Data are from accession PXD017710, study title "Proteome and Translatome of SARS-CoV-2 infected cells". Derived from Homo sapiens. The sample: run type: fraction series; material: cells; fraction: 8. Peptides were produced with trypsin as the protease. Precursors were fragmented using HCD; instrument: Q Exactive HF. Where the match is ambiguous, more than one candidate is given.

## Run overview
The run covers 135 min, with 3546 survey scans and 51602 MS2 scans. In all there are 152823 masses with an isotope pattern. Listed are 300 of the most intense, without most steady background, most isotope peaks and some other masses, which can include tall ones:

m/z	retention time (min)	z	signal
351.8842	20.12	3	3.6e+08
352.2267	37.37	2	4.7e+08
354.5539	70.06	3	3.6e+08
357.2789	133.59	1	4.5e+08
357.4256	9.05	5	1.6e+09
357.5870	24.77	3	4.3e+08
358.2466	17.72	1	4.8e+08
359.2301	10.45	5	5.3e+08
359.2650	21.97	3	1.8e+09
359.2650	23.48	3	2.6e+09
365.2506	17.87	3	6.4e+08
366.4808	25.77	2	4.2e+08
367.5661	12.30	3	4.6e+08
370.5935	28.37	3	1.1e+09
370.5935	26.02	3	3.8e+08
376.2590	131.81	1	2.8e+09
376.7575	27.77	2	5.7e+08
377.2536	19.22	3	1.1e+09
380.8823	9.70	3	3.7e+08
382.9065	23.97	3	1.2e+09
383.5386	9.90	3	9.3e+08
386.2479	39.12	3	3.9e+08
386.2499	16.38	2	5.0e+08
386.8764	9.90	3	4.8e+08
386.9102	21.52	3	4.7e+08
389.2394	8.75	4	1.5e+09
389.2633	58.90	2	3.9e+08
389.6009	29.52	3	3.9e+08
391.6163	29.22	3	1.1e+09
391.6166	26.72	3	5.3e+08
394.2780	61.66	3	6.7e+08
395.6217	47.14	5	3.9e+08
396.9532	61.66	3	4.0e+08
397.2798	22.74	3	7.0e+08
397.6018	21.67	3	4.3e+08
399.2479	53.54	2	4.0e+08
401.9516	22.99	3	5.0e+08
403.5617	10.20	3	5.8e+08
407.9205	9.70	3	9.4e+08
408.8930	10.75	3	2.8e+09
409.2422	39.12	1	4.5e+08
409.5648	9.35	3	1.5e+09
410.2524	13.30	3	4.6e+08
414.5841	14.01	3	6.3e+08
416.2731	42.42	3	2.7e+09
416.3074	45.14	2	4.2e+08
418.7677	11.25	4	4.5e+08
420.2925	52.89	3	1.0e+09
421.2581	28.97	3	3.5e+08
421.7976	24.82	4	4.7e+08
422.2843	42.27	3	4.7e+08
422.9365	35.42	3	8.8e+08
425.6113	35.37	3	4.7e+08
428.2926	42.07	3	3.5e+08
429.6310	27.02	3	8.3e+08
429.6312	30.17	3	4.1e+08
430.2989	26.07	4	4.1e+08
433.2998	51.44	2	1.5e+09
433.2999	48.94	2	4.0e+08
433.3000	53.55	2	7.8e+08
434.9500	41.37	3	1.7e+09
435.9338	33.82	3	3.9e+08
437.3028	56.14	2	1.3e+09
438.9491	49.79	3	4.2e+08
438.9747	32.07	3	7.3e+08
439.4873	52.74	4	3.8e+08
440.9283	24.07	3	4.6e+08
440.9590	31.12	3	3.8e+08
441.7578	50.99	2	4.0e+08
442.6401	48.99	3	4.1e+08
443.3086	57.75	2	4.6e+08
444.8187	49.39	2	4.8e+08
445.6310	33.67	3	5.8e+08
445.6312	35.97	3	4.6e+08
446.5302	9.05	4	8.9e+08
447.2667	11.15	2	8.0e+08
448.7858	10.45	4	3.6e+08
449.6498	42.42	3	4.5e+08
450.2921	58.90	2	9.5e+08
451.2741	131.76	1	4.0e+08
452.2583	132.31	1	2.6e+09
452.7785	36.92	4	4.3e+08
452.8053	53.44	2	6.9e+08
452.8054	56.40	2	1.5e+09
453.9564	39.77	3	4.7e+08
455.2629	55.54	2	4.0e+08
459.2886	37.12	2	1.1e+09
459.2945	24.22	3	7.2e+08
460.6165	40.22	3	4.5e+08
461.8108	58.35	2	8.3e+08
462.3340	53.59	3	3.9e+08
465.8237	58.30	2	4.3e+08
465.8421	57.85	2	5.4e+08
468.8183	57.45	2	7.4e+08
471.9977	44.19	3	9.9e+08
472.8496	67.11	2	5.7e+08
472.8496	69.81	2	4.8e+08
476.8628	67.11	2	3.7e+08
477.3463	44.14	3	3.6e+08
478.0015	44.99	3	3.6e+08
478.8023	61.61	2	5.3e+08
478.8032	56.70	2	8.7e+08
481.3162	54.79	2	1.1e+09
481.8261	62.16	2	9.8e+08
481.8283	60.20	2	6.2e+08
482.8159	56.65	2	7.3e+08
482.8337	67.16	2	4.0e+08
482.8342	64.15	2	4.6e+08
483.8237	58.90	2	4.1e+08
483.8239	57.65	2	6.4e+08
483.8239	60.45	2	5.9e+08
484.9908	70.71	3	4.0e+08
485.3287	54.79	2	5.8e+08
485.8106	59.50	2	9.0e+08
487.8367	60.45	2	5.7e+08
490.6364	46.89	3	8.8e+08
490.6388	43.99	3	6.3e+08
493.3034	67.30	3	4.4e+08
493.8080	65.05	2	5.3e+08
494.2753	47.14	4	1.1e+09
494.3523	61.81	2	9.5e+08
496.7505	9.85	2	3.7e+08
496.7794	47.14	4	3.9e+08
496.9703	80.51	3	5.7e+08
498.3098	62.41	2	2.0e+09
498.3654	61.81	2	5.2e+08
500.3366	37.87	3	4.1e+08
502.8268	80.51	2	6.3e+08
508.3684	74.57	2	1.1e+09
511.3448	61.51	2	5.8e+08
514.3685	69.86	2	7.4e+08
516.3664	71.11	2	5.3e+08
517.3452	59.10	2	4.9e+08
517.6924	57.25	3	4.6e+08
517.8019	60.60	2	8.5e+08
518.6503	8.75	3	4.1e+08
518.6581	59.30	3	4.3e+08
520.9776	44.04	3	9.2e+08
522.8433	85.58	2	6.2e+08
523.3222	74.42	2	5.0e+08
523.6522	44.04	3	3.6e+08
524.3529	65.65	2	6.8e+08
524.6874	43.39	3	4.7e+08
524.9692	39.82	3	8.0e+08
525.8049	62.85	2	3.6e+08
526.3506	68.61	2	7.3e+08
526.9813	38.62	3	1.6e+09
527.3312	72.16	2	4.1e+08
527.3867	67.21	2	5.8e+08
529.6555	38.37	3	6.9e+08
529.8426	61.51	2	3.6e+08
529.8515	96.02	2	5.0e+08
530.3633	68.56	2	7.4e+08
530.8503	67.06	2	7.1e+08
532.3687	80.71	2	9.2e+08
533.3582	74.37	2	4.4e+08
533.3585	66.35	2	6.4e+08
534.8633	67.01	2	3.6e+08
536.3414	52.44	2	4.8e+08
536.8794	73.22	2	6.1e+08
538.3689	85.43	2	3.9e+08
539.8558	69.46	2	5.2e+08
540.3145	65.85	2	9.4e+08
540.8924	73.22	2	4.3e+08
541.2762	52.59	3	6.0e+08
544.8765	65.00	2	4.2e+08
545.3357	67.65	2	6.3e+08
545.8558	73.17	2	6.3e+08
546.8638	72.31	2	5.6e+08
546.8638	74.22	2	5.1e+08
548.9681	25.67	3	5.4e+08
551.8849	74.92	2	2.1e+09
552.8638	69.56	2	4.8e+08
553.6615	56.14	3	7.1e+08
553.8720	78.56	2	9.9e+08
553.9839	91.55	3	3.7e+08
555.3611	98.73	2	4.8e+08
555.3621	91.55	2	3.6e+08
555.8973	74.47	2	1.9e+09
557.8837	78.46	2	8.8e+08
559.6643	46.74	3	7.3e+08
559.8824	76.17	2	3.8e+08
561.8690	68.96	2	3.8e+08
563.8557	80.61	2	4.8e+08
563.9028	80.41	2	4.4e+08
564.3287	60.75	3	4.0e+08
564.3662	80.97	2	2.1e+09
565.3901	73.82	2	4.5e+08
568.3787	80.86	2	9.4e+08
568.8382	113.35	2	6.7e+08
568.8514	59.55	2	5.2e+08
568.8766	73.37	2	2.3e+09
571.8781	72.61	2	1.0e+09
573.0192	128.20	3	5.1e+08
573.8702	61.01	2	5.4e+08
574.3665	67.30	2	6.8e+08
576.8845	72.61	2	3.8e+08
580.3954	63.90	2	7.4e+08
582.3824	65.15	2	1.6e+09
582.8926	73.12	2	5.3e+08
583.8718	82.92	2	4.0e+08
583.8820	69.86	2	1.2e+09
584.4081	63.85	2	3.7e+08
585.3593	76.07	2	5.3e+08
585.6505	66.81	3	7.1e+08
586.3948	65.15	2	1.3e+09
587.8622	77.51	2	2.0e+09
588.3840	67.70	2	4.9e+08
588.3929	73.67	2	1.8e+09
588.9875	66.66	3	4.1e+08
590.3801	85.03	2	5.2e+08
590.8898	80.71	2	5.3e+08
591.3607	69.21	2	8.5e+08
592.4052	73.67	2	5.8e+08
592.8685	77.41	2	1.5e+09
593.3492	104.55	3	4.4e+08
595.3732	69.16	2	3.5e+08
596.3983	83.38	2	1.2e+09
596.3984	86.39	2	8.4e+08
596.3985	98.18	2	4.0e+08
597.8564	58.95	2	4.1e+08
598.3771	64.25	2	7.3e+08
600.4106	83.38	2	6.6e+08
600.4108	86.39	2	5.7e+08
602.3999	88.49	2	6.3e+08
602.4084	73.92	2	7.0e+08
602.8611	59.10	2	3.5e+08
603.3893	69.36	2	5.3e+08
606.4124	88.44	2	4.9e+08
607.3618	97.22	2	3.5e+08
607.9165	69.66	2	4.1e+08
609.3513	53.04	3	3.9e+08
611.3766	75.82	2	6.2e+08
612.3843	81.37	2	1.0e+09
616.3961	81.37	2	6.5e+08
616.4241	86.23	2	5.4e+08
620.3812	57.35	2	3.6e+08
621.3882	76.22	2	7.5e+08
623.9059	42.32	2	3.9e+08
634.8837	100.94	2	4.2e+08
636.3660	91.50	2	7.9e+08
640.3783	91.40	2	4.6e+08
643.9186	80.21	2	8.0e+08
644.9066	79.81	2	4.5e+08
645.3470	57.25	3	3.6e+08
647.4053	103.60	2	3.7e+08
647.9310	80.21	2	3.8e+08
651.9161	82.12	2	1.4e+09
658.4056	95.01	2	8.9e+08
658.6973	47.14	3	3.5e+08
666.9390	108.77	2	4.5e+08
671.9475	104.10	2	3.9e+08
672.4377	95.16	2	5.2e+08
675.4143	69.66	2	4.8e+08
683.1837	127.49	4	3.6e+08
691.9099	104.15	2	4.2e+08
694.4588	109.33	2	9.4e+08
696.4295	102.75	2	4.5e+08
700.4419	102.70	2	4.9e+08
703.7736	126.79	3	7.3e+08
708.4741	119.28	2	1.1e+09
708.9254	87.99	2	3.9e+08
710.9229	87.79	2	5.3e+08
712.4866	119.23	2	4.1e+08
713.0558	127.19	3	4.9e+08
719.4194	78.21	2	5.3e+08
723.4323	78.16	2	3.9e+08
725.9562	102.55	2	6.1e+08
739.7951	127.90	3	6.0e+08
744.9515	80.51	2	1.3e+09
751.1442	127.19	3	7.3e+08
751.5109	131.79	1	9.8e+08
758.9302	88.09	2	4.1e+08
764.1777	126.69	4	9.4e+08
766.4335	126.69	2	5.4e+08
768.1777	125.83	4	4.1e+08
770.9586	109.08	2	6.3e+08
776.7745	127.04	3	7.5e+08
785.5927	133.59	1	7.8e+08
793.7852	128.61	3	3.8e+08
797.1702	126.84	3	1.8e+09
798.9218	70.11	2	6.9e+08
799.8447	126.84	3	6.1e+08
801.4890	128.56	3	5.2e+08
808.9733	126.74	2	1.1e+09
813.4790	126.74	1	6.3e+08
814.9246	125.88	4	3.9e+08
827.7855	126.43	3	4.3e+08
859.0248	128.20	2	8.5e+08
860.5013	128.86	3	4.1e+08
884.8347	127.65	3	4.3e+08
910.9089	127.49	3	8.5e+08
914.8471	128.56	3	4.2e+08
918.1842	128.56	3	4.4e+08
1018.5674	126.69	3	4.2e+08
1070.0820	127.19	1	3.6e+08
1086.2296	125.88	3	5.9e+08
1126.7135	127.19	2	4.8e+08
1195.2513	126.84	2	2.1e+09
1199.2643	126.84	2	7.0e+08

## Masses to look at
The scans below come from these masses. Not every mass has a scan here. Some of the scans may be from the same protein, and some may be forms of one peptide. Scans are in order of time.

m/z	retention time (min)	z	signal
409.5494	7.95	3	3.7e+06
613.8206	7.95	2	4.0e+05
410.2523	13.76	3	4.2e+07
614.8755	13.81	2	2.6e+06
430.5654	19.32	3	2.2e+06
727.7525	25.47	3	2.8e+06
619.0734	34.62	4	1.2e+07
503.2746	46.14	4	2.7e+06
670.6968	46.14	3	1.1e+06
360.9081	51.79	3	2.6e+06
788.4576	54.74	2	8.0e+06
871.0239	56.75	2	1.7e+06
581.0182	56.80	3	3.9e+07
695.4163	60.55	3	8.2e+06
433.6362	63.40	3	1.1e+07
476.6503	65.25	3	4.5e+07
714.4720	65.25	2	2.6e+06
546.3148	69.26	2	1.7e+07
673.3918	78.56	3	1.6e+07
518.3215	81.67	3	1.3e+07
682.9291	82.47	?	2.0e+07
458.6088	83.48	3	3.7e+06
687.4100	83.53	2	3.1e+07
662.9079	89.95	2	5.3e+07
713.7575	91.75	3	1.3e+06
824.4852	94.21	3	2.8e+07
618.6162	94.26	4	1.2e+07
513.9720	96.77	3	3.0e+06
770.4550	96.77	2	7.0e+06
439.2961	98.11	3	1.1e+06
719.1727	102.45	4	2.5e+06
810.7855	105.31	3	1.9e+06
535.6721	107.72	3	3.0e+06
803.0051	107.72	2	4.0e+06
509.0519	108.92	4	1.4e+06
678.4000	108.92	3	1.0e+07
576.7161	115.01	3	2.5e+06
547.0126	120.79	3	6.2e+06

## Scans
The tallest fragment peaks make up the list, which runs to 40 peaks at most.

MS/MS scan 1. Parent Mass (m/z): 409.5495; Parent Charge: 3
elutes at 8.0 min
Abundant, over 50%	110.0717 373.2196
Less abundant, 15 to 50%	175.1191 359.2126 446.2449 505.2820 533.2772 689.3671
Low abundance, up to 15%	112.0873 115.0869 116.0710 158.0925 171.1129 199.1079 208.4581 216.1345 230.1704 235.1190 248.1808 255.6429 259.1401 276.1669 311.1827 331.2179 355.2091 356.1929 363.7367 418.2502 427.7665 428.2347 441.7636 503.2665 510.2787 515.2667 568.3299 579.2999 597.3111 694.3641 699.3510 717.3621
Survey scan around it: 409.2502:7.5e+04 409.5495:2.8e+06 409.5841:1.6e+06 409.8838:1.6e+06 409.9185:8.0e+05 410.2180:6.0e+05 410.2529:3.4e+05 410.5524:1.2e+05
Matches: {"[TMT6plex]-ESSPSHPTR": 0.99}
Ion assignments:
- 110.0717: Imm-H
- 112.0873: Imm-R-17
- 158.0925: y1-17
- 171.1129: internal-PT-28
- 175.1191: y1
- 199.1079: internal-PT
- 230.1704: intact tag
- 235.1190: internal-HP
- 255.6429: y4^2+
- 259.1401: y2-17
- 276.1669: y2
- 331.2179: a1
- 355.2091: y3-18
- 356.1929: y3-17
- 359.2126: b1
- 373.2196: y3
- 418.2502: a2
- 428.2347: b2-18
- 446.2449: b2
- 505.2820: a3
- 510.2787: y4
- 515.2667: b3-18
- 533.2772: b3
- 579.2999: y5-18
- 597.3111: y5
- 689.3671: a5
- 694.3641: y6
- 699.3510: b5-18
- 717.3621: b5

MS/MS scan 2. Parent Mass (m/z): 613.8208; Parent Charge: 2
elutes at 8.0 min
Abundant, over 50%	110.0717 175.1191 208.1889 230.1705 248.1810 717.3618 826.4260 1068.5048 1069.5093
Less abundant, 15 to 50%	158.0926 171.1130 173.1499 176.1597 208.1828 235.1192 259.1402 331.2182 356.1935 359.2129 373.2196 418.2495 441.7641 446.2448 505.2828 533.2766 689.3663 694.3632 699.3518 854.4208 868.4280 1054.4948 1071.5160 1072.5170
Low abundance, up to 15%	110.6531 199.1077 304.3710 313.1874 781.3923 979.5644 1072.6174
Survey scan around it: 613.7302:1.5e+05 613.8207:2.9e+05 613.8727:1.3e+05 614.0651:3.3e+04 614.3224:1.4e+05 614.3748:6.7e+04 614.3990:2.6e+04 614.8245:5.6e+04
The same neutral mass as scan 1, in a different charge state and at about the same time. The peaks in common include scan 1's b1, b2, b3, b5, y1, y3 and y6.
Matches: {"[TMT6plex]-ESSPSHPTR": 0.99}
Ion assignments:
- 110.0717: Imm-H
- 158.0926: y1-17
- 171.1130: internal-PT-28
- 175.1191: y1
- 199.1077: internal-PT
- 230.1705: intact tag
- 235.1192: internal-HP
- 259.1402: y2-17
- 331.2182: a1
- 356.1935: y3-17
- 359.2129: b1
- 373.2196: y3
- 418.2495: a2
- 446.2448: b2
- 505.2828: a3
- 533.2766: b3
- 689.3663: a5
- 694.3632: y6
- 699.3518: b5-18
- 717.3618: b5
- 781.3923: y7
- 826.4260: a6
- 854.4208: b6
- 868.4280: y8

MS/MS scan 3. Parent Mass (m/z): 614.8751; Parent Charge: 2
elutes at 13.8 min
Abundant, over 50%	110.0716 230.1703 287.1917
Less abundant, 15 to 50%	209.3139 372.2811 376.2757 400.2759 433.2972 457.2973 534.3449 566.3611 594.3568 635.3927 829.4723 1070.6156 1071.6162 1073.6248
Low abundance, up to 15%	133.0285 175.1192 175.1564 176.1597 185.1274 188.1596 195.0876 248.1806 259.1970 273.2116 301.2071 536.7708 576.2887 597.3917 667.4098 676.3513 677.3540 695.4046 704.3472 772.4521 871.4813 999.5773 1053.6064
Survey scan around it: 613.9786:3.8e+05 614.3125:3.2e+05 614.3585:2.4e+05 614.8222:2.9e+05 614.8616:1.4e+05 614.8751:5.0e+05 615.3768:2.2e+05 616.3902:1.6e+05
Matches: {"[TMT6plex]-GIGHTTGK[TMT6plex]": 0.90}
Ion assignments:
- 110.0716: Imm-H
- 195.0876: internal-GH
- 230.1703: intact tag
- 259.1970: a1
- 287.1917: b1
- 372.2811: a2
- 376.2757: y1
- 400.2759: b2
- 433.2972: y2
- 457.2973: b3
- 534.3449: y3
- 566.3611: a4
- 594.3568: b4
- 635.3927: y4
- 667.4098: a5
- 695.4046: b5
- 772.4521: y5
- 829.4723: y6

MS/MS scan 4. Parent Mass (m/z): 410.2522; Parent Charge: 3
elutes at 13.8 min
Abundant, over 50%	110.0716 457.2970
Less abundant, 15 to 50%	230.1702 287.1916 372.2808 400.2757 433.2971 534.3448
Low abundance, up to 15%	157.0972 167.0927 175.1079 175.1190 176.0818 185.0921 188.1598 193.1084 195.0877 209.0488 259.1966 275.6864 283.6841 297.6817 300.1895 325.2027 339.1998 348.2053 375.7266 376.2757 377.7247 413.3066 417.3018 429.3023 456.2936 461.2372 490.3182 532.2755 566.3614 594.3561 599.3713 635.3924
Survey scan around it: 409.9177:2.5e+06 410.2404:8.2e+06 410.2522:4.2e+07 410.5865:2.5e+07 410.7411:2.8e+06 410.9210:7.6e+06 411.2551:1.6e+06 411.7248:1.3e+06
Same neutral mass as scan 3, at another charge and at about the same time. Recurring here: scan 3's b1, b2, b3, b4, y1, y2, y3 and y4.
Matches: {"[TMT6plex]-GIGHTTGK[TMT6plex]": 0.90}
Ion assignments:
- 110.0716: Imm-H
- 167.0927: internal-GH-28
- 195.0877: internal-GH
- 230.1702: intact tag
- 259.1966: a1
- 287.1916: b1
- 297.6817: b4^2+
- 339.1998: b5-18^2+
- 348.2053: b5^2+
- 372.2808: a2
- 376.2757: y1
- 377.7247: y5-18^2+
- 400.2757: b2
- 429.3023: a3
- 433.2971: y2
- 457.2970: b3
- 534.3448: y3
- 566.3614: a4
- 594.3561: b4
- 635.3924: y4

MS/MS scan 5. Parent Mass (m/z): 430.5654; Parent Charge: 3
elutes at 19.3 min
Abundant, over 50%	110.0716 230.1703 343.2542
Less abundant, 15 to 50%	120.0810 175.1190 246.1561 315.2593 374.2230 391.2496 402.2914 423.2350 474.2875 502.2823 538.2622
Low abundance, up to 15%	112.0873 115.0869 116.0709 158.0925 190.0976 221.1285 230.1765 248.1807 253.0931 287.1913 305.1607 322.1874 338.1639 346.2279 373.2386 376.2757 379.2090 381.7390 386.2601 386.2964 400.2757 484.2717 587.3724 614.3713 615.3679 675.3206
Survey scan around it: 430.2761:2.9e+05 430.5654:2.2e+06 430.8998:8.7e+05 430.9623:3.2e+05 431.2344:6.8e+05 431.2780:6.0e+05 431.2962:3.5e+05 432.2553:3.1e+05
Matches: {"[TMT6plex]-GSQLHDTFR": 0.99}
Ion assignments:
- 110.0716: Imm-H
- 112.0873: Imm-R-17
- 120.0810: Imm-F
- 158.0925: y1-17
- 175.1190: y1
- 230.1703: intact tag
- 253.0931: internal-HD
- 287.1913: b1
- 305.1607: y2-17
- 322.1874: y2
- 338.1639: y5^2+
- 346.2279: a2
- 374.2230: b2
- 379.2090: internal-QLH
- 423.2350: y3
- 474.2875: a3
- 484.2717: b3-18
- 502.2823: b3
- 538.2622: y4
- 587.3724: a4
- 615.3679: b4
- 675.3206: y5

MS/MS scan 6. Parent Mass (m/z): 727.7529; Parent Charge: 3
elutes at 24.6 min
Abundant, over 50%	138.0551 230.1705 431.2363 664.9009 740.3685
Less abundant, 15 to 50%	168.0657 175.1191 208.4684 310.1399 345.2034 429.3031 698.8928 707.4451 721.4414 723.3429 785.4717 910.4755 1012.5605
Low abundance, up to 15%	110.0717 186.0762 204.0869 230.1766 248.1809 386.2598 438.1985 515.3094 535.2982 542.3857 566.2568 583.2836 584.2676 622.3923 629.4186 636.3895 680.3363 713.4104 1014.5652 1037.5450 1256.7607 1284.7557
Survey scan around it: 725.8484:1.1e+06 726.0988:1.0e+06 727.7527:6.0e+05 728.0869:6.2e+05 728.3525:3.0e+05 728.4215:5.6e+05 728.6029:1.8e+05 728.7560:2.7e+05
Matches: {"AK[TMT6plex]IQDK[TMT6plex]EGIPPDQQR": 0.99}
Ion assignments:
- 175.1191: y1
- 230.1705: intact tag
- 310.1399: internal-PPD
- 429.3031: b2
- 431.2363: y3
- 438.1985: internal-PPDQ
- 542.3857: b3
- 566.2568: internal-PPDQQ
- 636.3895: b7^2+
- 664.9009: b8^2+
- 698.8928: y10^2+
- 721.4414: b9^2+
- 723.3429: y6-17
- 740.3685: y6
- 785.4717: b5
- 910.4755: y8

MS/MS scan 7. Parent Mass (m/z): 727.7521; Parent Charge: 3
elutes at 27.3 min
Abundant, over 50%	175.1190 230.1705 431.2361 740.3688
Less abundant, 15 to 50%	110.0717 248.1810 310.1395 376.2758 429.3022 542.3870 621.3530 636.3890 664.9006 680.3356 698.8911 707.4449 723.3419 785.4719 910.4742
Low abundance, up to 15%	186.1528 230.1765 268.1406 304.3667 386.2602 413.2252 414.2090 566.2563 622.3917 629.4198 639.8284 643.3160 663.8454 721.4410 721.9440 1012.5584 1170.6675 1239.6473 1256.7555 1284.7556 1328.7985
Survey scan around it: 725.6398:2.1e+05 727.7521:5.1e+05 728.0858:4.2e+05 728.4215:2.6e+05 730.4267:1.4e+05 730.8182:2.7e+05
The same precursor as scan 6, but 3 min later. Recurring here: that scan's b7^2+, b8^2+, b9^2+, y1, y3, y6, y8 and y10^2+.
Matches: {"AK[TMT6plex]IQDK[TMT6plex]EGIPPDQQR": 0.99}
Ion assignments:
- 175.1190: y1
- 230.1705: intact tag
- 310.1395: internal-PPD
- 413.2252: y3-18
- 414.2090: y3-17
- 429.3022: b2
- 431.2361: y3
- 542.3870: b3
- 566.2563: internal-PPDQQ
- 636.3890: b7^2+
- 643.3160: y5
- 664.9006: b8^2+
- 698.8911: y10^2+
- 721.4410: b9^2+
- 721.9440: b9^2+ isotope
- 723.3419: y6-17
- 740.3688: y6
- 785.4719: b5
- 910.4742: y8
- 1328.7985: b8

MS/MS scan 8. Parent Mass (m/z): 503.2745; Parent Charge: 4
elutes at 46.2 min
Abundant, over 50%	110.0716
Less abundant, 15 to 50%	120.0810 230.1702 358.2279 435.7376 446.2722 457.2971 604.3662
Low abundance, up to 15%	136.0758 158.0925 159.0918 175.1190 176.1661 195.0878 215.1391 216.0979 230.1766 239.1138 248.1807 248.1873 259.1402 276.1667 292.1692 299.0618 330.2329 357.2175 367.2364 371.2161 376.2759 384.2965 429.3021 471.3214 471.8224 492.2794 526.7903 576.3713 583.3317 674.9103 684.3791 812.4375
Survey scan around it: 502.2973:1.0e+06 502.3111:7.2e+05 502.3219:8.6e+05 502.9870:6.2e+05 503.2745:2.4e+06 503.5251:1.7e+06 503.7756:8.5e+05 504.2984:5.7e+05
Matches: {"[TMT6plex]-QVFHELSQQTHGITR": 0.99}
Ion assignments:
- 110.0716: Imm-H
- 120.0810: Imm-F
- 158.0925: y1-17
- 175.1190: y1
- 195.0878: internal-HG
- 215.1391: internal-IT
- 216.0979: internal-SQ
- 230.1702: intact tag
- 239.1138: internal-TH
- 259.1402: y2-17
- 276.1667: y2
- 292.1692: y5^2+
- 330.2329: a1
- 358.2279: b1
- 371.2161: b4^2+
- 429.3021: a2
- 435.7376: b5^2+
- 446.2722: y4
- 457.2971: b2
- 492.2794: b6^2+
- 526.7903: b7-18^2+
- 576.3713: a3
- 583.3317: y5
- 604.3662: b3
- 684.3791: y6
- 812.4375: y7

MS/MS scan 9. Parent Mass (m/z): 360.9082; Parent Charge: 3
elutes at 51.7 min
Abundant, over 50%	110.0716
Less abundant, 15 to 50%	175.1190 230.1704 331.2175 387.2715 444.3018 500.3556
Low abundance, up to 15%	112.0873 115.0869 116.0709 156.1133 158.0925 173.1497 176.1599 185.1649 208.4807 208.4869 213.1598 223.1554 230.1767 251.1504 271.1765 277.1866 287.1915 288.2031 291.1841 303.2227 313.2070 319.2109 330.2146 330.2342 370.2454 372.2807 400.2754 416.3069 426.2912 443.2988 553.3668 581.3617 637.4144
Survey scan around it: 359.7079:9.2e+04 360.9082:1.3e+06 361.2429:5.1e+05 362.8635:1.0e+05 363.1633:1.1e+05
Matches: {"[TMT6plex]-TLHLVLR": 0.99}
Ion assignments:
- 110.0716: Imm-H
- 112.0873: Imm-R-17
- 158.0925: y1-17
- 175.1190: y1
- 185.1649: internal-LV-28
- 213.1598: internal-LV
- 223.1554: internal-LH-28
- 230.1704: intact tag
- 251.1504: internal-LH
- 271.1765: y2-17
- 288.2031: y2
- 291.1841: b3^2+
- 303.2227: a1
- 319.2109: y5^2+
- 331.2175: b1
- 370.2454: y3-17
- 387.2715: y3
- 416.3069: a2
- 426.2912: b2-18
- 444.3018: b2
- 500.3556: y4
- 553.3668: a3
- 581.3617: b3
- 637.4144: y5

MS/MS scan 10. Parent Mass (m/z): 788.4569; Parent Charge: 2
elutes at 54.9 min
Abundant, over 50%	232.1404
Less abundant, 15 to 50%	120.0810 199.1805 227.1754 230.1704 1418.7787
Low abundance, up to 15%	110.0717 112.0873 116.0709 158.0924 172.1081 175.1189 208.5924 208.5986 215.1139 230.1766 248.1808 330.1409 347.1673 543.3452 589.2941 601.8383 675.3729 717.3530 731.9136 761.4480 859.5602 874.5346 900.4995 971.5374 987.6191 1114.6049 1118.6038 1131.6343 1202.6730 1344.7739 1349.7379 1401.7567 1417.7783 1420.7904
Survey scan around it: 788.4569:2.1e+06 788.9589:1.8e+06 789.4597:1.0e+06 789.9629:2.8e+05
Matches: {"LIFAGK[TMT6plex]QLEDGR": 0.99}
Ion assignments:
- 112.0873: Imm-R-17
- 120.0810: Imm-F
- 158.0924: y1-17
- 175.1189: y1
- 199.1805: a2
- 215.1139: y2-17
- 227.1754: b2
- 230.1704: intact tag
- 232.1404: y2
- 330.1409: y3-17
- 347.1673: y3
- 543.3452: internal-GK[TMT6plex]Q
- 589.2941: y5
- 601.8383: y9^2+
- 675.3729: y10^2+
- 717.3530: y6
- 731.9136: y11^2+
- 859.5602: b6
- 987.6191: b7
- 1114.6049: y8-17
- 1131.6343: y8
- 1202.6730: y9
- 1344.7739: b10
- 1349.7379: y10

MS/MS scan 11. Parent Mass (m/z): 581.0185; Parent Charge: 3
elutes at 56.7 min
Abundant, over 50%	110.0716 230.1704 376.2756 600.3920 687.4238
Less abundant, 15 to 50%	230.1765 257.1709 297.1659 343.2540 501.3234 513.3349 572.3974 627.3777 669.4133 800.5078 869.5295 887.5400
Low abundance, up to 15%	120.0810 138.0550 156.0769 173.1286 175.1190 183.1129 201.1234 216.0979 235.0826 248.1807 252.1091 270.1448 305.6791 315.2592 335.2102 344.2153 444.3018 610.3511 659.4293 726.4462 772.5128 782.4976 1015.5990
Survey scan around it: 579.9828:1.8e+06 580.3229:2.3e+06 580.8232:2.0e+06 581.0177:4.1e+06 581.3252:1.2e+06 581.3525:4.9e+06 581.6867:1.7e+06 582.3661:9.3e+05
Matches: {"[TMT6plex]-LTGVSISQVNHK[TMT6plex]": 0.99}
Ion assignments:
- 110.0716: Imm-H
- 173.1286: internal-SI-28
- 183.1129: internal-SI-18
- 201.1234: internal-SI
- 216.0979: internal-SQ
- 230.1704: intact tag
- 252.1091: internal-NH
- 257.1709: y2^2+
- 305.6791: y3-17^2+
- 315.2592: a1
- 343.2540: b1
- 376.2756: y1
- 444.3018: b2
- 501.3234: b3
- 513.3349: y2
- 572.3974: a4
- 600.3920: b4
- 610.3511: y3-17
- 627.3777: y3
- 659.4293: a5
- 669.4133: b5-18
- 687.4238: b5
- 726.4462: y4
- 772.5128: a6
- 782.4976: b6-18
- 800.5078: b6
- 869.5295: b7-18
- 887.5400: b7
- 1015.5990: b8

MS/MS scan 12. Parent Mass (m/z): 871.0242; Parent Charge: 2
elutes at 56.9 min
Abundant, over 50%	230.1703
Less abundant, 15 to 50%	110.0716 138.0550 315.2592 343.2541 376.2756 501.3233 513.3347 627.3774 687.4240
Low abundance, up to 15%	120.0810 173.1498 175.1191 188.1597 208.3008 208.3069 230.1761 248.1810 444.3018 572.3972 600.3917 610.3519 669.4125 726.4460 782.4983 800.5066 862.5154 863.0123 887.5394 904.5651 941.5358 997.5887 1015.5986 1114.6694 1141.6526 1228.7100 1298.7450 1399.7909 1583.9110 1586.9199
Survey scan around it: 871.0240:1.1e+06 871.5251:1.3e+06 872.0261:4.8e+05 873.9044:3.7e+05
The same neutral mass as scan 11, in a different charge state and at about the same time. The peaks in common include scan 11's b5, b6, b7, b8, y1, y2, y3 and y4.
Matches: {"[TMT6plex]-LTGVSISQVNHK[TMT6plex]": 0.99}
Ion assignments:
- 110.0716: Imm-H
- 230.1703: intact tag
- 315.2592: a1
- 343.2541: b1
- 376.2756: y1
- 444.3018: b2
- 501.3233: b3
- 513.3347: y2
- 572.3972: a4
- 600.3917: b4
- 610.3519: y3-17
- 627.3774: y3
- 669.4125: b5-18
- 687.4240: b5
- 726.4460: y4
- 782.4983: b6-18
- 800.5066: b6
- 862.5154: parent-17^2+
- 863.0123: parent-17^2+ isotope
- 887.5394: b7
- 941.5358: y6
- 997.5887: b8-18
- 1015.5986: b8
- 1114.6694: b9
- 1141.6526: y8
- 1228.7100: b10

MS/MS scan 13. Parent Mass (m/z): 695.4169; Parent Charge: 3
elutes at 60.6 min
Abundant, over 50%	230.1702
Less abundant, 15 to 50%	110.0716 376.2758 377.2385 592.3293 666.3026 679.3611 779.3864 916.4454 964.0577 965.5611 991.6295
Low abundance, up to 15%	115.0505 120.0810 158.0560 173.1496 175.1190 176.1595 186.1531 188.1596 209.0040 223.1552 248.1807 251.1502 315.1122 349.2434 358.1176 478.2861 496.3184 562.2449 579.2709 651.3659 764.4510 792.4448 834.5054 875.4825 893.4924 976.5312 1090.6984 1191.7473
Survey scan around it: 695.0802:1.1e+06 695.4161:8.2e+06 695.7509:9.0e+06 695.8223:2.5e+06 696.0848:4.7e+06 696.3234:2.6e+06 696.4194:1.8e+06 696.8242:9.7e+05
Matches: {"[TMT6plex]-FTNSLTTVGSNK[TMT6plex]K[TMT6plex]": 0.99}
Ion assignments:
- 120.0810: Imm-F
- 230.1702: intact tag
- 349.2434: a1
- 376.2758: y1
- 377.2385: b1
- 478.2861: b2
- 496.3184: y5^2+
- 592.3293: b3
- 651.3659: a4
- 679.3611: b4
- 764.4510: a5
- 792.4448: b5
- 875.4825: b6-18
- 893.4924: b6
- 976.5312: b7-18
- 991.6295: y5
- 1090.6984: y6
- 1191.7473: y7

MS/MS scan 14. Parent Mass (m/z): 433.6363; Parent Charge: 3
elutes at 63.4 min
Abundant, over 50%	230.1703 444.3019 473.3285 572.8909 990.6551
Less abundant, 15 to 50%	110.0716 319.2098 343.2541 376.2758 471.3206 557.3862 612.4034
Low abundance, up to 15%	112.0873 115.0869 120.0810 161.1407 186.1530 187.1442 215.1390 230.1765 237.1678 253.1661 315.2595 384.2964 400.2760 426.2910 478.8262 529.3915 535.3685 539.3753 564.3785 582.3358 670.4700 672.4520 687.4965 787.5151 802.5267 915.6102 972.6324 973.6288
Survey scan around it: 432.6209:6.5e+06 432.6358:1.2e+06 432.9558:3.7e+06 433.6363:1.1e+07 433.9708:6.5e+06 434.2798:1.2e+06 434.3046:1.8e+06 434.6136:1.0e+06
Matches: {"[TMT6plex]-LTLLRPK[TMT6plex]": 0.99}
Ion assignments:
- 112.0873: Imm-R-17
- 187.1442: internal-TL-28
- 215.1390: internal-TL
- 230.1703: intact tag
- 237.1678: y2^2+
- 315.2595: a1
- 343.2541: b1
- 376.2758: y1
- 426.2910: b2-18
- 444.3019: b2
- 473.3285: y2
- 478.8262: y6^2+
- 529.3915: a3
- 539.3753: b3-18
- 557.3862: b3
- 612.4034: y3-17
- 670.4700: b4

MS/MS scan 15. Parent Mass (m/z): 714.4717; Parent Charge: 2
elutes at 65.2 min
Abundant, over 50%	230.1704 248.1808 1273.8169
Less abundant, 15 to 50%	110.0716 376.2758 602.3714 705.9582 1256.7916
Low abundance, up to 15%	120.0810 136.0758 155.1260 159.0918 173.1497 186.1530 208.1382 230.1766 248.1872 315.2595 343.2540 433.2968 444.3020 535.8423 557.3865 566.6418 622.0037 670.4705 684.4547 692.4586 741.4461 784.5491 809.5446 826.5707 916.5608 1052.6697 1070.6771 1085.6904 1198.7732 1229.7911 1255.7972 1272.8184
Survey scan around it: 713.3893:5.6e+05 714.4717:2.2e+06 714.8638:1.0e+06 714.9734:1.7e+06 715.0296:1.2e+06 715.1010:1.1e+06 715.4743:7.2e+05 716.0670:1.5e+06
Matches: {"[TMT6plex]-LTLLRPEK[TMT6plex]": 0.99}
Ion assignments:
- 230.1704: intact tag
- 315.2595: a1
- 343.2540: b1
- 376.2758: y1
- 444.3020: b2
- 557.3865: b3
- 602.3714: y3
- 670.4705: b4
- 705.9582: parent-17^2+
- 741.4461: y4-17
- 809.5446: b5-17
- 826.5707: b5
- 1052.6697: b7
- 1085.6904: y7

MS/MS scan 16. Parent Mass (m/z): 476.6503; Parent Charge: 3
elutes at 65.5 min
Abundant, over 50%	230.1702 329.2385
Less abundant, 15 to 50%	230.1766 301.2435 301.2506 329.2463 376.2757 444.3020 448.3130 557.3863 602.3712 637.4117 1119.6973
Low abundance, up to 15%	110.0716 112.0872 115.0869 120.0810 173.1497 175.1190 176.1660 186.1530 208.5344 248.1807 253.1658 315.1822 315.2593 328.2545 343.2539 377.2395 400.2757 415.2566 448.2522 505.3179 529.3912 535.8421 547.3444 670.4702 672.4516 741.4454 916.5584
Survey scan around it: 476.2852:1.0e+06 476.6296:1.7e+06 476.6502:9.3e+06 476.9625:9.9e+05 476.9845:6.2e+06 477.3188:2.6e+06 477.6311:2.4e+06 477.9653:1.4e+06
Same neutral mass as scan 15, in a different charge state and at about the same time. Shared peaks include that scan's b1, b2, b3, b4, y1 and y3.
Matches: {"[TMT6plex]-LTLLRPEK[TMT6plex]": 0.99}
Ion assignments:
- 112.0872: Imm-R-17
- 230.1702: intact tag
- 253.1658: y2^2+
- 315.2593: a1
- 343.2539: b1
- 376.2757: y1
- 444.3020: b2
- 505.3179: y2
- 529.3912: a3
- 557.3863: b3
- 602.3712: y3
- 670.4702: b4
- 741.4454: y4-17

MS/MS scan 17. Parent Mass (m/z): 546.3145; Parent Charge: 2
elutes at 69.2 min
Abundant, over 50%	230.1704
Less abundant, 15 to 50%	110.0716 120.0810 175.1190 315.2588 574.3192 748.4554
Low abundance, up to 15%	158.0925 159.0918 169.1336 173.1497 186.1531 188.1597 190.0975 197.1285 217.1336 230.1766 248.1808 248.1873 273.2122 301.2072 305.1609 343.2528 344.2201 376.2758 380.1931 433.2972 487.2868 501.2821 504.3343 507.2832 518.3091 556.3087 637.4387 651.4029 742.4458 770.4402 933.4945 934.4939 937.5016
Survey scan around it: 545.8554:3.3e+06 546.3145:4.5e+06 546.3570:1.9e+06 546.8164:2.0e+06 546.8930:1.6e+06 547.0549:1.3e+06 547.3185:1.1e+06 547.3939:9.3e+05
Matches: {"[TMT6plex]-AWSPVFR": 0.98}
Ion assignments:
- 120.0810: Imm-F
- 158.0925: y1-17
- 159.0918: Imm-W
- 175.1190: y1
- 230.1704: intact tag
- 273.2122: a1
- 301.2072: b1
- 305.1609: y2-17
- 487.2868: b2
- 501.2821: y4-17
- 518.3091: y4
- 556.3087: b3-18
- 574.3192: b3
- 742.4458: a5
- 770.4402: b5

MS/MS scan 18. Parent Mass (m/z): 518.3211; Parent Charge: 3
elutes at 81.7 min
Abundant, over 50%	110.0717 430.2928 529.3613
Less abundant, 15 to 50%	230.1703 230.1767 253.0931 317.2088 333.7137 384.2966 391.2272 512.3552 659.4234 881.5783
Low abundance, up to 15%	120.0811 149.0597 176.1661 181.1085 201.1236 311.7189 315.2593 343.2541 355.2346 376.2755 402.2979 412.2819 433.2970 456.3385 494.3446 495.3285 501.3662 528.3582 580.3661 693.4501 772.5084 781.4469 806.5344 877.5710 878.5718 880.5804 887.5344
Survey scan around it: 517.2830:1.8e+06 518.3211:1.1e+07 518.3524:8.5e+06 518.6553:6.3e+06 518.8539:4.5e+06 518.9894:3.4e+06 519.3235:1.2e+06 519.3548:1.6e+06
Matches: no peptide assigned

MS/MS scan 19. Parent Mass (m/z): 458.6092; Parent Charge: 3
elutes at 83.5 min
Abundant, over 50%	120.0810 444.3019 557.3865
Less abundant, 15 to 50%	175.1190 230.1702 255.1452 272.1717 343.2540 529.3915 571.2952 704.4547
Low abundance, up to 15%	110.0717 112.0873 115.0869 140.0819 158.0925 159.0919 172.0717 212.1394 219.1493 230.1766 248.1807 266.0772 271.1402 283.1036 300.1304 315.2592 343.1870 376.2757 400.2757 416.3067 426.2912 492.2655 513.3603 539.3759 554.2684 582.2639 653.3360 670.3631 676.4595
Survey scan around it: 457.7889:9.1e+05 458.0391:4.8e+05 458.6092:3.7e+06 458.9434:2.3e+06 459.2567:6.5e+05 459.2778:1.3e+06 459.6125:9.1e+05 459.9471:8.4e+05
Matches: {"[TMT6plex]-LTLFVNGQPR": 0.99}
Ion assignments:
- 112.0873: Imm-R-17
- 120.0810: Imm-F
- 158.0925: y1-17
- 172.0717: internal-NG
- 175.1190: y1
- 230.1702: intact tag
- 255.1452: y2-17
- 271.1402: internal-VNG
- 272.1717: y2
- 300.1304: internal-NGQ
- 315.2592: a1
- 343.2540: b1
- 416.3067: a2
- 426.2912: b2-18
- 444.3019: b2
- 529.3915: a3
- 539.3759: b3-18
- 554.2684: y5-17
- 557.3865: b3
- 571.2952: y5
- 653.3360: y6-17
- 670.3631: y6
- 676.4595: a4
- 704.4547: b4

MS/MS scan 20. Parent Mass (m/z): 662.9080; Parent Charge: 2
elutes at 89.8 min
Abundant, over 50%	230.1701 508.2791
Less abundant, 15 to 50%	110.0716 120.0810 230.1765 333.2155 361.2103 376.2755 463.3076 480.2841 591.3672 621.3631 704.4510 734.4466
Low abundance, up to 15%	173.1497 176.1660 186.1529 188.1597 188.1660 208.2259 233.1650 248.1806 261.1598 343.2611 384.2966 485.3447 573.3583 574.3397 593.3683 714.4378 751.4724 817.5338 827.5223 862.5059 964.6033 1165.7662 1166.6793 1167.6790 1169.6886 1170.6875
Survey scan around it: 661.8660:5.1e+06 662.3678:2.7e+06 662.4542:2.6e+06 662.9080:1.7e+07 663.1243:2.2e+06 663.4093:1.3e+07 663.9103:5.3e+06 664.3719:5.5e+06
Matches: {"[TMT6plex]-MFILQSK[TMT6plex]": 0.50, "[TMT6plex]-MFLIQSK[TMT6plex]": 0.50}
Ion assignments, taking the likeliest candidate:
- 120.0810: Imm-F
- 230.1701: intact tag
- 233.1650: internal-FI-28
- 261.1598: internal-FI
- 333.2155: a1
- 361.2103: b1
- 376.2755: y1
- 463.3076: y2
- 480.2841: a2
- 508.2791: b2
- 573.3583: y3-18
- 574.3397: y3-17
- 591.3672: y3
- 593.3683: a3
- 621.3631: b3
- 704.4510: y4
- 734.4466: b4
- 817.5338: y5
- 862.5059: b5
- 964.6033: y6

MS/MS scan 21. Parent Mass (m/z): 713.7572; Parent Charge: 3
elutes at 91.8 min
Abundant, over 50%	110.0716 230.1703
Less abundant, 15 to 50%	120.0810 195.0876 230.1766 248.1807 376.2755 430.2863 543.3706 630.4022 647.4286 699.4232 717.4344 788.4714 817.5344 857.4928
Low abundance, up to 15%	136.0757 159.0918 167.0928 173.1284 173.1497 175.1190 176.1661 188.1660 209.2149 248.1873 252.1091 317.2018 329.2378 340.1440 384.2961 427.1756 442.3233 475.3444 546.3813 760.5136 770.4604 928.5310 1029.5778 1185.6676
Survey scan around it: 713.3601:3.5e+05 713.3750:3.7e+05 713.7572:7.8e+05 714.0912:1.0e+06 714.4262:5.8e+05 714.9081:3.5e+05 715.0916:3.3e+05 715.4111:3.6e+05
Matches: {"[TMT6plex]-SLLSSAS[Dehydrated]ATVGHGLTAVK[TMT6plex]": 0.85}
Ion assignments:
- 110.0716: Imm-H
- 167.0928: internal-GH-28
- 195.0876: internal-GH
- 230.1703: intact tag
- 252.1091: internal-GHG
- 317.2018: b1
- 376.2755: y1
- 430.2863: b2
- 475.3444: y2
- 543.3706: b3
- 546.3813: y3
- 630.4022: b4
- 647.4286: y4
- 699.4232: b5-18
- 717.4344: b5
- 760.5136: y5
- 770.4604: b6-18
- 788.4714: b6
- 817.5344: y6
- 857.4928: b7
- 928.5310: b8
- 1029.5778: b9
- 1185.6676: b11

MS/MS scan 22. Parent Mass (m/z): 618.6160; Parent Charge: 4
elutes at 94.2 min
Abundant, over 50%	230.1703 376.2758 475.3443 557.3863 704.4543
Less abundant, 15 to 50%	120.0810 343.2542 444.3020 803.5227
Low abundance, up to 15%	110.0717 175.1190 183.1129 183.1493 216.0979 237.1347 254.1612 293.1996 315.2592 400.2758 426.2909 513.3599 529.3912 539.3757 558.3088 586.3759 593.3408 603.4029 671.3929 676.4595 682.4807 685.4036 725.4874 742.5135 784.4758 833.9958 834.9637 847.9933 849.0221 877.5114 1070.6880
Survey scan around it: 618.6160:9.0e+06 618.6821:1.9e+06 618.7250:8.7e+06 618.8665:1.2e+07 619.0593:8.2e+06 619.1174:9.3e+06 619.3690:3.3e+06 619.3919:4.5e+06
Relative to scan 19, the neutral mass is about 1097.63 Da heavier. Recurring here: that scan's b1, b2, b3 and b4.
Matches: {"[TMT6plex]-LTLFVNGQPRPLESSQVK[TMT6plex]": 0.99}
Ion assignments:
- 120.0810: Imm-F
- 216.0979: internal-SQ
- 230.1703: intact tag
- 254.1612: internal-PR
- 315.2592: a1
- 343.2542: b1
- 376.2758: y1
- 426.2909: b2-18
- 444.3020: b2
- 475.3443: y2
- 529.3912: a3
- 539.3757: b3-18
- 557.3863: b3
- 586.3759: y3-17
- 593.3408: internal-PRPLE
- 603.4029: y3
- 676.4595: a4
- 685.4036: y10^2+
- 704.4543: b4
- 803.5227: b5
- 834.9637: y13^2+
- 847.9933: b13^2+

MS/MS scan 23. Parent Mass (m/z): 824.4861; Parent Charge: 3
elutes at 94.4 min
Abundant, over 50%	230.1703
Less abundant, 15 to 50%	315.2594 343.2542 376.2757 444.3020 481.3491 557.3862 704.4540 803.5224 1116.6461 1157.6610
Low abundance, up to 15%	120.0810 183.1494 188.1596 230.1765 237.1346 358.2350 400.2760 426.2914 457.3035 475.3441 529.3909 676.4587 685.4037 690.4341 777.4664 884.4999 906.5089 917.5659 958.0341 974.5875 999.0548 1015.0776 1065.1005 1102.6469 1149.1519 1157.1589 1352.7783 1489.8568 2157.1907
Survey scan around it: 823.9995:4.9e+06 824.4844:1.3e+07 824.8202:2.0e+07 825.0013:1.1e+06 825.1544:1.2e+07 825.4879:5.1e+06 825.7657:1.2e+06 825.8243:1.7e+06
Same neutral mass as scan 22, in a different charge state and at about the same time. Shared peaks include that scan's b1, b2, b3, b4, b5, y1, y2 and y10^2+.
Matches: {"[TMT6plex]-LTLFVNGQPRPLESSQVK[TMT6plex]": 0.99}
Ion assignments:
- 120.0810: Imm-F
- 230.1703: intact tag
- 315.2594: a1
- 343.2542: b1
- 376.2757: y1
- 426.2914: b2-18
- 444.3020: b2
- 475.3441: y2
- 529.3909: a3
- 557.3862: b3
- 676.4587: a4
- 685.4037: y10^2+
- 690.4341: y4
- 704.4540: b4
- 777.4664: y5
- 803.5224: b5
- 884.4999: y14^2+
- 906.5089: y6
- 917.5659: b6
- 958.0341: y15^2+
- 974.5875: b7
- 999.0548: b16^2+
- 1065.1005: y17^2+
- 1102.6469: b8
- 1116.6461: y8
- 1352.7783: y10-17

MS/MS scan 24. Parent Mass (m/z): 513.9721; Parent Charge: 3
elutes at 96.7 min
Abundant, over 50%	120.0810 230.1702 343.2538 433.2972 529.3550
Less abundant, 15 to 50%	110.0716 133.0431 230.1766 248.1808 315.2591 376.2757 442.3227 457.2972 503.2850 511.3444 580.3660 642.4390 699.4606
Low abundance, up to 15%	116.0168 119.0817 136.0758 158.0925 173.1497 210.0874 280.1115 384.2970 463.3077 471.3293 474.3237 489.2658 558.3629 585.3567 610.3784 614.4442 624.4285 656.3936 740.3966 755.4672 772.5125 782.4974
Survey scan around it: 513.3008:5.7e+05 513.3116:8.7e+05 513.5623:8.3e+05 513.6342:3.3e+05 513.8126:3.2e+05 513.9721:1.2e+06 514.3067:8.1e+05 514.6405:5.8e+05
Matches: {"[TMT6plex]-LVSLGTC[Carbamidomethyl]FGK[TMT6plex]": 0.99}
Ion assignments:
- 120.0810: Imm-F
- 133.0431: Imm-C(cam)
- 230.1702: intact tag
- 315.2591: a1
- 343.2538: b1
- 376.2757: y1
- 433.2972: y2
- 442.3227: b2
- 511.3444: b3-18
- 529.3550: b3
- 580.3660: y3
- 614.4442: a4
- 624.4285: b4-18
- 642.4390: b4
- 699.4606: b5
- 740.3966: y4
- 782.4974: b6-18

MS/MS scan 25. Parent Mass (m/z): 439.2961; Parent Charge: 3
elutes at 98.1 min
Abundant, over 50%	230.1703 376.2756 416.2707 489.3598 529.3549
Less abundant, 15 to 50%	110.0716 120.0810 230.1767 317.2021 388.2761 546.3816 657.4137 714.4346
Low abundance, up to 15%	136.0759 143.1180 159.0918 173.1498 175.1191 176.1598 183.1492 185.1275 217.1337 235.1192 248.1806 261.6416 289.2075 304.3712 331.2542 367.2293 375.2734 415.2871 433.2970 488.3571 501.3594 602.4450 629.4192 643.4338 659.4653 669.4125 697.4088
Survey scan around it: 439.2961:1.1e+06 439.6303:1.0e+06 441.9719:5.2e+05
Matches: {"[TMT6plex]-SVLQGLLK[TMT6plex]": 0.99}
Ion assignments:
- 230.1703: intact tag
- 289.2075: a1
- 317.2021: b1
- 376.2756: y1
- 388.2761: a2
- 416.2707: b2
- 489.3598: y2
- 501.3594: a3
- 529.3549: b3
- 602.4450: y3
- 629.4192: a4
- 657.4137: b4
- 659.4653: y4
- 697.4088: b5-17
- 714.4346: b5

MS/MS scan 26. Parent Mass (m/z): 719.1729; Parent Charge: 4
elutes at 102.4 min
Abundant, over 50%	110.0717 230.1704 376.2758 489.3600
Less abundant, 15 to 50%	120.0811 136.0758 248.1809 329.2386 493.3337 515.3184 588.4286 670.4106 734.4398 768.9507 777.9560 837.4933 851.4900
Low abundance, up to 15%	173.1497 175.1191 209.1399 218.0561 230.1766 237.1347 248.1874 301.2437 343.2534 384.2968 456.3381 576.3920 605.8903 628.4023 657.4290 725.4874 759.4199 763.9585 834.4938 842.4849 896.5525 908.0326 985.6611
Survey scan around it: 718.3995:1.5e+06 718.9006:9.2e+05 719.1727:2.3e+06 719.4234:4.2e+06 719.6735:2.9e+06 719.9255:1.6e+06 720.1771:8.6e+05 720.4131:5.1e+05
Matches: {"[TMT6plex]-VWIK[TMT6plex]PGAEQSFLYGNHVLK[TMT6plex]": 0.99}
Ion assignments:
- 110.0717: Imm-H
- 120.0811: Imm-F
- 136.0758: Imm-Y
- 209.1399: internal-HV-28
- 230.1704: intact tag
- 237.1347: internal-HV
- 301.2437: a1
- 329.2386: b1
- 376.2758: y1
- 489.3600: y2
- 493.3337: b4^2+
- 515.3184: b2
- 588.4286: y3
- 605.8903: b7^2+
- 628.4023: b3
- 657.4290: internal-WIK[TMT6plex]
- 670.4106: b8^2+
- 725.4874: y4
- 734.4398: b9^2+
- 759.4199: y11-17^2+
- 768.9507: b10-18^2+
- 777.9560: b10^2+
- 842.4849: b11-18^2+
- 851.4900: b11^2+
- 896.5525: y6
- 908.0326: b12^2+
- 985.6611: b4

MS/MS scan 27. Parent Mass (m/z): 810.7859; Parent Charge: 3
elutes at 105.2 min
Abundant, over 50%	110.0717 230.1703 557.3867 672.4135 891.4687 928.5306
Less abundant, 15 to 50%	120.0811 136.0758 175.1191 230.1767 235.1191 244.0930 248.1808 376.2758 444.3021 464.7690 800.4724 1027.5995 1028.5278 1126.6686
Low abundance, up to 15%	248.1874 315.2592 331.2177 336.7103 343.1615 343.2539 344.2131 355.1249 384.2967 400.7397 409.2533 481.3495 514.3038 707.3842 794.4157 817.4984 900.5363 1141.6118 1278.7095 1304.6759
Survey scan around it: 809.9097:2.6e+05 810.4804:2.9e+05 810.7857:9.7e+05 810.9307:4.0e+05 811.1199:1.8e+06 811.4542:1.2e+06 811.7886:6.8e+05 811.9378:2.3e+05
Matches: {"[TMT6plex]-TLIDQQVVYIHPSSALFNR": 0.99}
Ion assignments:
- 110.0717: Imm-H
- 120.0811: Imm-F
- 136.0758: Imm-Y
- 175.1191: y1
- 230.1703: intact tag
- 235.1191: internal-HP
- 244.0930: internal-DQ
- 331.2177: b1
- 343.1615: internal-PSSA
- 444.3021: b2
- 557.3867: b3
- 672.4135: b4
- 707.3842: y6
- 794.4157: y7
- 800.4724: b5
- 891.4687: y8
- 900.5363: a6
- 928.5306: b6
- 1027.5995: b7
- 1028.5278: y9
- 1126.6686: b8
- 1141.6118: y10
- 1304.6759: y11

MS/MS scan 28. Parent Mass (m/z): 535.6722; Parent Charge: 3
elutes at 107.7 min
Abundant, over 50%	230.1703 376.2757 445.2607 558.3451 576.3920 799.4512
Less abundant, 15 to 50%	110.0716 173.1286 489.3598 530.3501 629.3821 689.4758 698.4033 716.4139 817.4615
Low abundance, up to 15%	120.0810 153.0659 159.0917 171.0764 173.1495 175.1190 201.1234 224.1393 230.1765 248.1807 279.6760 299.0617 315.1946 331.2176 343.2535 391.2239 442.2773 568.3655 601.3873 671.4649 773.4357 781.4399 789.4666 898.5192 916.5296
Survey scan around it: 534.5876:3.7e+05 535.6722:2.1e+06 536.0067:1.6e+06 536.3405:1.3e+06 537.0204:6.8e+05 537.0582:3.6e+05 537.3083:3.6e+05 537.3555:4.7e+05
Matches: {"[TMT6plex]-TNLASTVLSLK[TMT6plex]": 0.99}
Ion assignments:
- 173.1286: internal-TV-28
- 201.1234: internal-TV
- 230.1703: intact tag
- 331.2176: b1
- 376.2757: y1
- 445.2607: b2
- 489.3598: y2
- 530.3501: a3
- 558.3451: b3
- 576.3920: y3
- 601.3873: a4
- 629.3821: b4
- 671.4649: y4-18
- 689.4758: y4
- 698.4033: b5-18
- 716.4139: b5
- 789.4666: a6
- 799.4512: b6-18
- 817.4615: b6
- 898.5192: b7-18
- 916.5296: b7

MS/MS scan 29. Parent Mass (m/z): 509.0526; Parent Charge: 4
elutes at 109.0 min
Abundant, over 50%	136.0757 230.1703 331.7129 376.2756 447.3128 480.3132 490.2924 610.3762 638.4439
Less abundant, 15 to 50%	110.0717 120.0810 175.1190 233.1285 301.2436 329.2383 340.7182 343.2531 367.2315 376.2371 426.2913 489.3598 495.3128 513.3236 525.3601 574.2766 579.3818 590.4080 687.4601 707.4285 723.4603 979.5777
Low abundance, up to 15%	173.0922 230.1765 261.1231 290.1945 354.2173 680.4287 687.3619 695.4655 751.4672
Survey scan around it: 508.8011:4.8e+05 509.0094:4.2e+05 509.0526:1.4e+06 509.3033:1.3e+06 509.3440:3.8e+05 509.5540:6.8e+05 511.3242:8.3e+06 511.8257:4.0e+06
Matches: {"[TMT6plex]-LHVTALDYLAPYAK[TMT6plex]": 0.99}
Ion assignments:
- 110.0717: Imm-H
- 136.0757: Imm-Y
- 173.0922: internal-TA
- 230.1703: intact tag
- 233.1285: internal-PY-28
- 261.1231: internal-PY
- 290.1945: b3^2+
- 331.7129: b4-18^2+
- 340.7182: b4^2+
- 343.2531: b1
- 354.2173: y4^2+
- 367.2315: b5-18^2+
- 376.2371: b5^2+
- 376.2756: y1
- 447.3128: y2
- 480.3132: b2
- 490.2924: b7^2+
- 579.3818: b3
- 610.3762: y3
- 680.4287: b4
- 707.4285: y4
- 751.4672: b5
- 979.5777: b7

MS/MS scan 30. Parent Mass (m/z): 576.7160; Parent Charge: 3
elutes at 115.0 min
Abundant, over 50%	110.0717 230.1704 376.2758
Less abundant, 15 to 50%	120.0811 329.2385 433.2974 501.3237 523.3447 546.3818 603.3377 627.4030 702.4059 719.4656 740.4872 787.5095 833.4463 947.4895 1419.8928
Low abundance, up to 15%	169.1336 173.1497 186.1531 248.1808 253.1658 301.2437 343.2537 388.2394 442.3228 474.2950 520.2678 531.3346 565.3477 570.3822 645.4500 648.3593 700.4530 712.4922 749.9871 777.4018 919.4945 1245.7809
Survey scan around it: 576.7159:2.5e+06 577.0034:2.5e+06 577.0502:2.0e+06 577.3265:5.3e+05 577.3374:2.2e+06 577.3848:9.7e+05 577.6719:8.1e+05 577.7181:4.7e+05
Matches: {"[TMT6plex]-VLQGLLRPVFK[TMT6plex]": 0.99}
Ion assignments:
- 120.0811: Imm-F
- 230.1704: intact tag
- 301.2437: a1
- 329.2385: b1
- 376.2758: y1
- 442.3228: b2
- 523.3447: y2
- 570.3822: b3
- 627.4030: b4
- 700.4530: y10^2+
- 712.4922: a5
- 719.4656: y4
- 740.4872: b5
Likely interfering peptide: [TMT6plex]-LMEVMNHVLGK[TMT6plex] [z=3] - y2 433.2974, b2 474.2950, y3 546.3818, b3 603.3377, y4 645.4500, b4 702.4059, b5 833.4463, b6 947.4895

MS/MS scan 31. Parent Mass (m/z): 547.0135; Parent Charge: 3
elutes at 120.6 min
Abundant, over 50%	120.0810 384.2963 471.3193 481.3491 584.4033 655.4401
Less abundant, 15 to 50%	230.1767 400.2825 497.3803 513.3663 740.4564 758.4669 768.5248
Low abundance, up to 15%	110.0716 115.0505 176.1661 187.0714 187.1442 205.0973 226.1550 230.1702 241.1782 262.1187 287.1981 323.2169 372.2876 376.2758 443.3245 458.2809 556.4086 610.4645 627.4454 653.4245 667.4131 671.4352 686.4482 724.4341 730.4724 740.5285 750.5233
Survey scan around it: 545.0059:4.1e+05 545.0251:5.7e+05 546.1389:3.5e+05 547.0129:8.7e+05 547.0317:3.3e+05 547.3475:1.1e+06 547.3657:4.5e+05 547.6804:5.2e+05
Matches: no reliable match

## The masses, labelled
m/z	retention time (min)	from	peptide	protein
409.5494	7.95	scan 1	[TMT6plex]-ESSPSHPTR	EIF2B5
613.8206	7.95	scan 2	[TMT6plex]-ESSPSHPTR	EIF2B5
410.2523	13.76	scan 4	[TMT6plex]-GIGHTTGK[TMT6plex]	PPID
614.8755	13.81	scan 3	[TMT6plex]-GIGHTTGK[TMT6plex]	PPID
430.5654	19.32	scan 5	[TMT6plex]-GSQLHDTFR	MUC16
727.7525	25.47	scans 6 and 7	AK[TMT6plex]IQDK[TMT6plex]EGIPPDQQR	UBA52 (or a close relative)
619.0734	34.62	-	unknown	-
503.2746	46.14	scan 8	[TMT6plex]-QVFHELSQQTHGITR	MUC16
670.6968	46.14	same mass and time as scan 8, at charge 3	[TMT6plex]-QVFHELSQQTHGITR	MUC16
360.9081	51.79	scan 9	[TMT6plex]-TLHLVLR	UBA52 (or a close relative)
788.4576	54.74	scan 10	LIFAGK[TMT6plex]QLEDGR	UBA52 (or a close relative)
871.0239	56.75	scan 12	[TMT6plex]-LTGVSISQVNHK[TMT6plex]	FLOT1
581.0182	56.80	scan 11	[TMT6plex]-LTGVSISQVNHK[TMT6plex]	FLOT1
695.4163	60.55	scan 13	[TMT6plex]-FTNSLTTVGSNK[TMT6plex]K[TMT6plex]	FAM114A1
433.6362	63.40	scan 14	[TMT6plex]-LTLLRPK[TMT6plex]	MUC16
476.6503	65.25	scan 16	[TMT6plex]-LTLLRPEK[TMT6plex]	MUC16
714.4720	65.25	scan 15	[TMT6plex]-LTLLRPEK[TMT6plex]	MUC16
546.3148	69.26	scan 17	[TMT6plex]-AWSPVFR	EIF2B5
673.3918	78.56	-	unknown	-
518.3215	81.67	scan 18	unknown	-
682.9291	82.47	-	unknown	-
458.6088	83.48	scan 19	[TMT6plex]-LTLFVNGQPR	TFG
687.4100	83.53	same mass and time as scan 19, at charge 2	[TMT6plex]-LTLFVNGQPR	TFG
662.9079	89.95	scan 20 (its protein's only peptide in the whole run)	[TMT6plex]-MFILQSK[TMT6plex] (I or L uncertain)	DPP10 (or a close relative) (rests on one peptide)
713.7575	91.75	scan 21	[TMT6plex]-SLLSSAS[Dehydrated]ATVGHGLTAVK[TMT6plex]	FAM114A1
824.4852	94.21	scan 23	[TMT6plex]-LTLFVNGQPRPLESSQVK[TMT6plex]	TFG
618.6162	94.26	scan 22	[TMT6plex]-LTLFVNGQPRPLESSQVK[TMT6plex]	TFG
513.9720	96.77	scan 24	[TMT6plex]-LVSLGTC[Carbamidomethyl]FGK[TMT6plex]	NIP7
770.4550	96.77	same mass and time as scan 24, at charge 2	[TMT6plex]-LVSLGTC[Carbamidomethyl]FGK[TMT6plex]	NIP7
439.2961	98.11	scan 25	[TMT6plex]-SVLQGLLK[TMT6plex]	MUC16 (or a close relative)
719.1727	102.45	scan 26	[TMT6plex]-VWIK[TMT6plex]PGAEQSFLYGNHVLK[TMT6plex]	NIP7
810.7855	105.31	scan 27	[TMT6plex]-TLIDQQVVYIHPSSALFNR	DHX8
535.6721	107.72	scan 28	[TMT6plex]-TNLASTVLSLK[TMT6plex]	DHX8
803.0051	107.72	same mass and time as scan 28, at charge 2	[TMT6plex]-TNLASTVLSLK[TMT6plex]	DHX8
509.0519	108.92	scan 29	[TMT6plex]-LHVTALDYLAPYAK[TMT6plex]	NIP7
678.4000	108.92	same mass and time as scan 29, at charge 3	[TMT6plex]-LHVTALDYLAPYAK[TMT6plex]	NIP7
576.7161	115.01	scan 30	[TMT6plex]-VLQGLLRPVFK[TMT6plex]	MUC16
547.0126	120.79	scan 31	unknown	-

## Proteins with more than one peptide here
- Scans 1, 2 and 17: 2 peptides of Translation initiation factor eIF2B subunit epsilon (EIF2B5, Q13144). These scans cover residues 187-195 and 627-633 of its 721 residues.
- Scans 5, 8, 14, 15, 16, 25 and 30: 6 peptides of Mucin-16 (MUC16, Q8WXI7). These scans cover residues 12260-12267, 12284-12291, 13510-13520, 13533-13539, 14011-14025 and 14240-14248 of its 14507 residues. 1 of the peptides could also come from a close relative.
- Scans 6, 7, 9 and 10: 3 peptides of Ubiquitin-ribosomal protein eL40 fusion protein (UBA52, P62987). These scans cover residues 28-54 and 66-72 of its 128 residues. Each could also come from a close relative.
- Scans 13 and 21: 2 peptides of Protein NOXP20 (FAM114A1, Q8IWE2). These scans cover residues 136-153 and 504-516 of its 563 residues.
- Scans 19, 22 and 23: 2 peptides of Protein TFG (TFG, Q92734). These scans cover residues 86-103 of its 400 residues.
- Scans 24, 26 and 29: 3 peptides of 60S ribosome subunit biogenesis protein NIP7 homolog (NIP7, Q9Y221). These scans cover residues 63-72, 81-94 and 97-115 of its 180 residues.
- Scans 27 and 28: 2 peptides of ATP-dependent RNA helicase DHX8 (DHX8, Q14562). These scans cover residues 923-933 and 1126-1144 of its 1220 residues.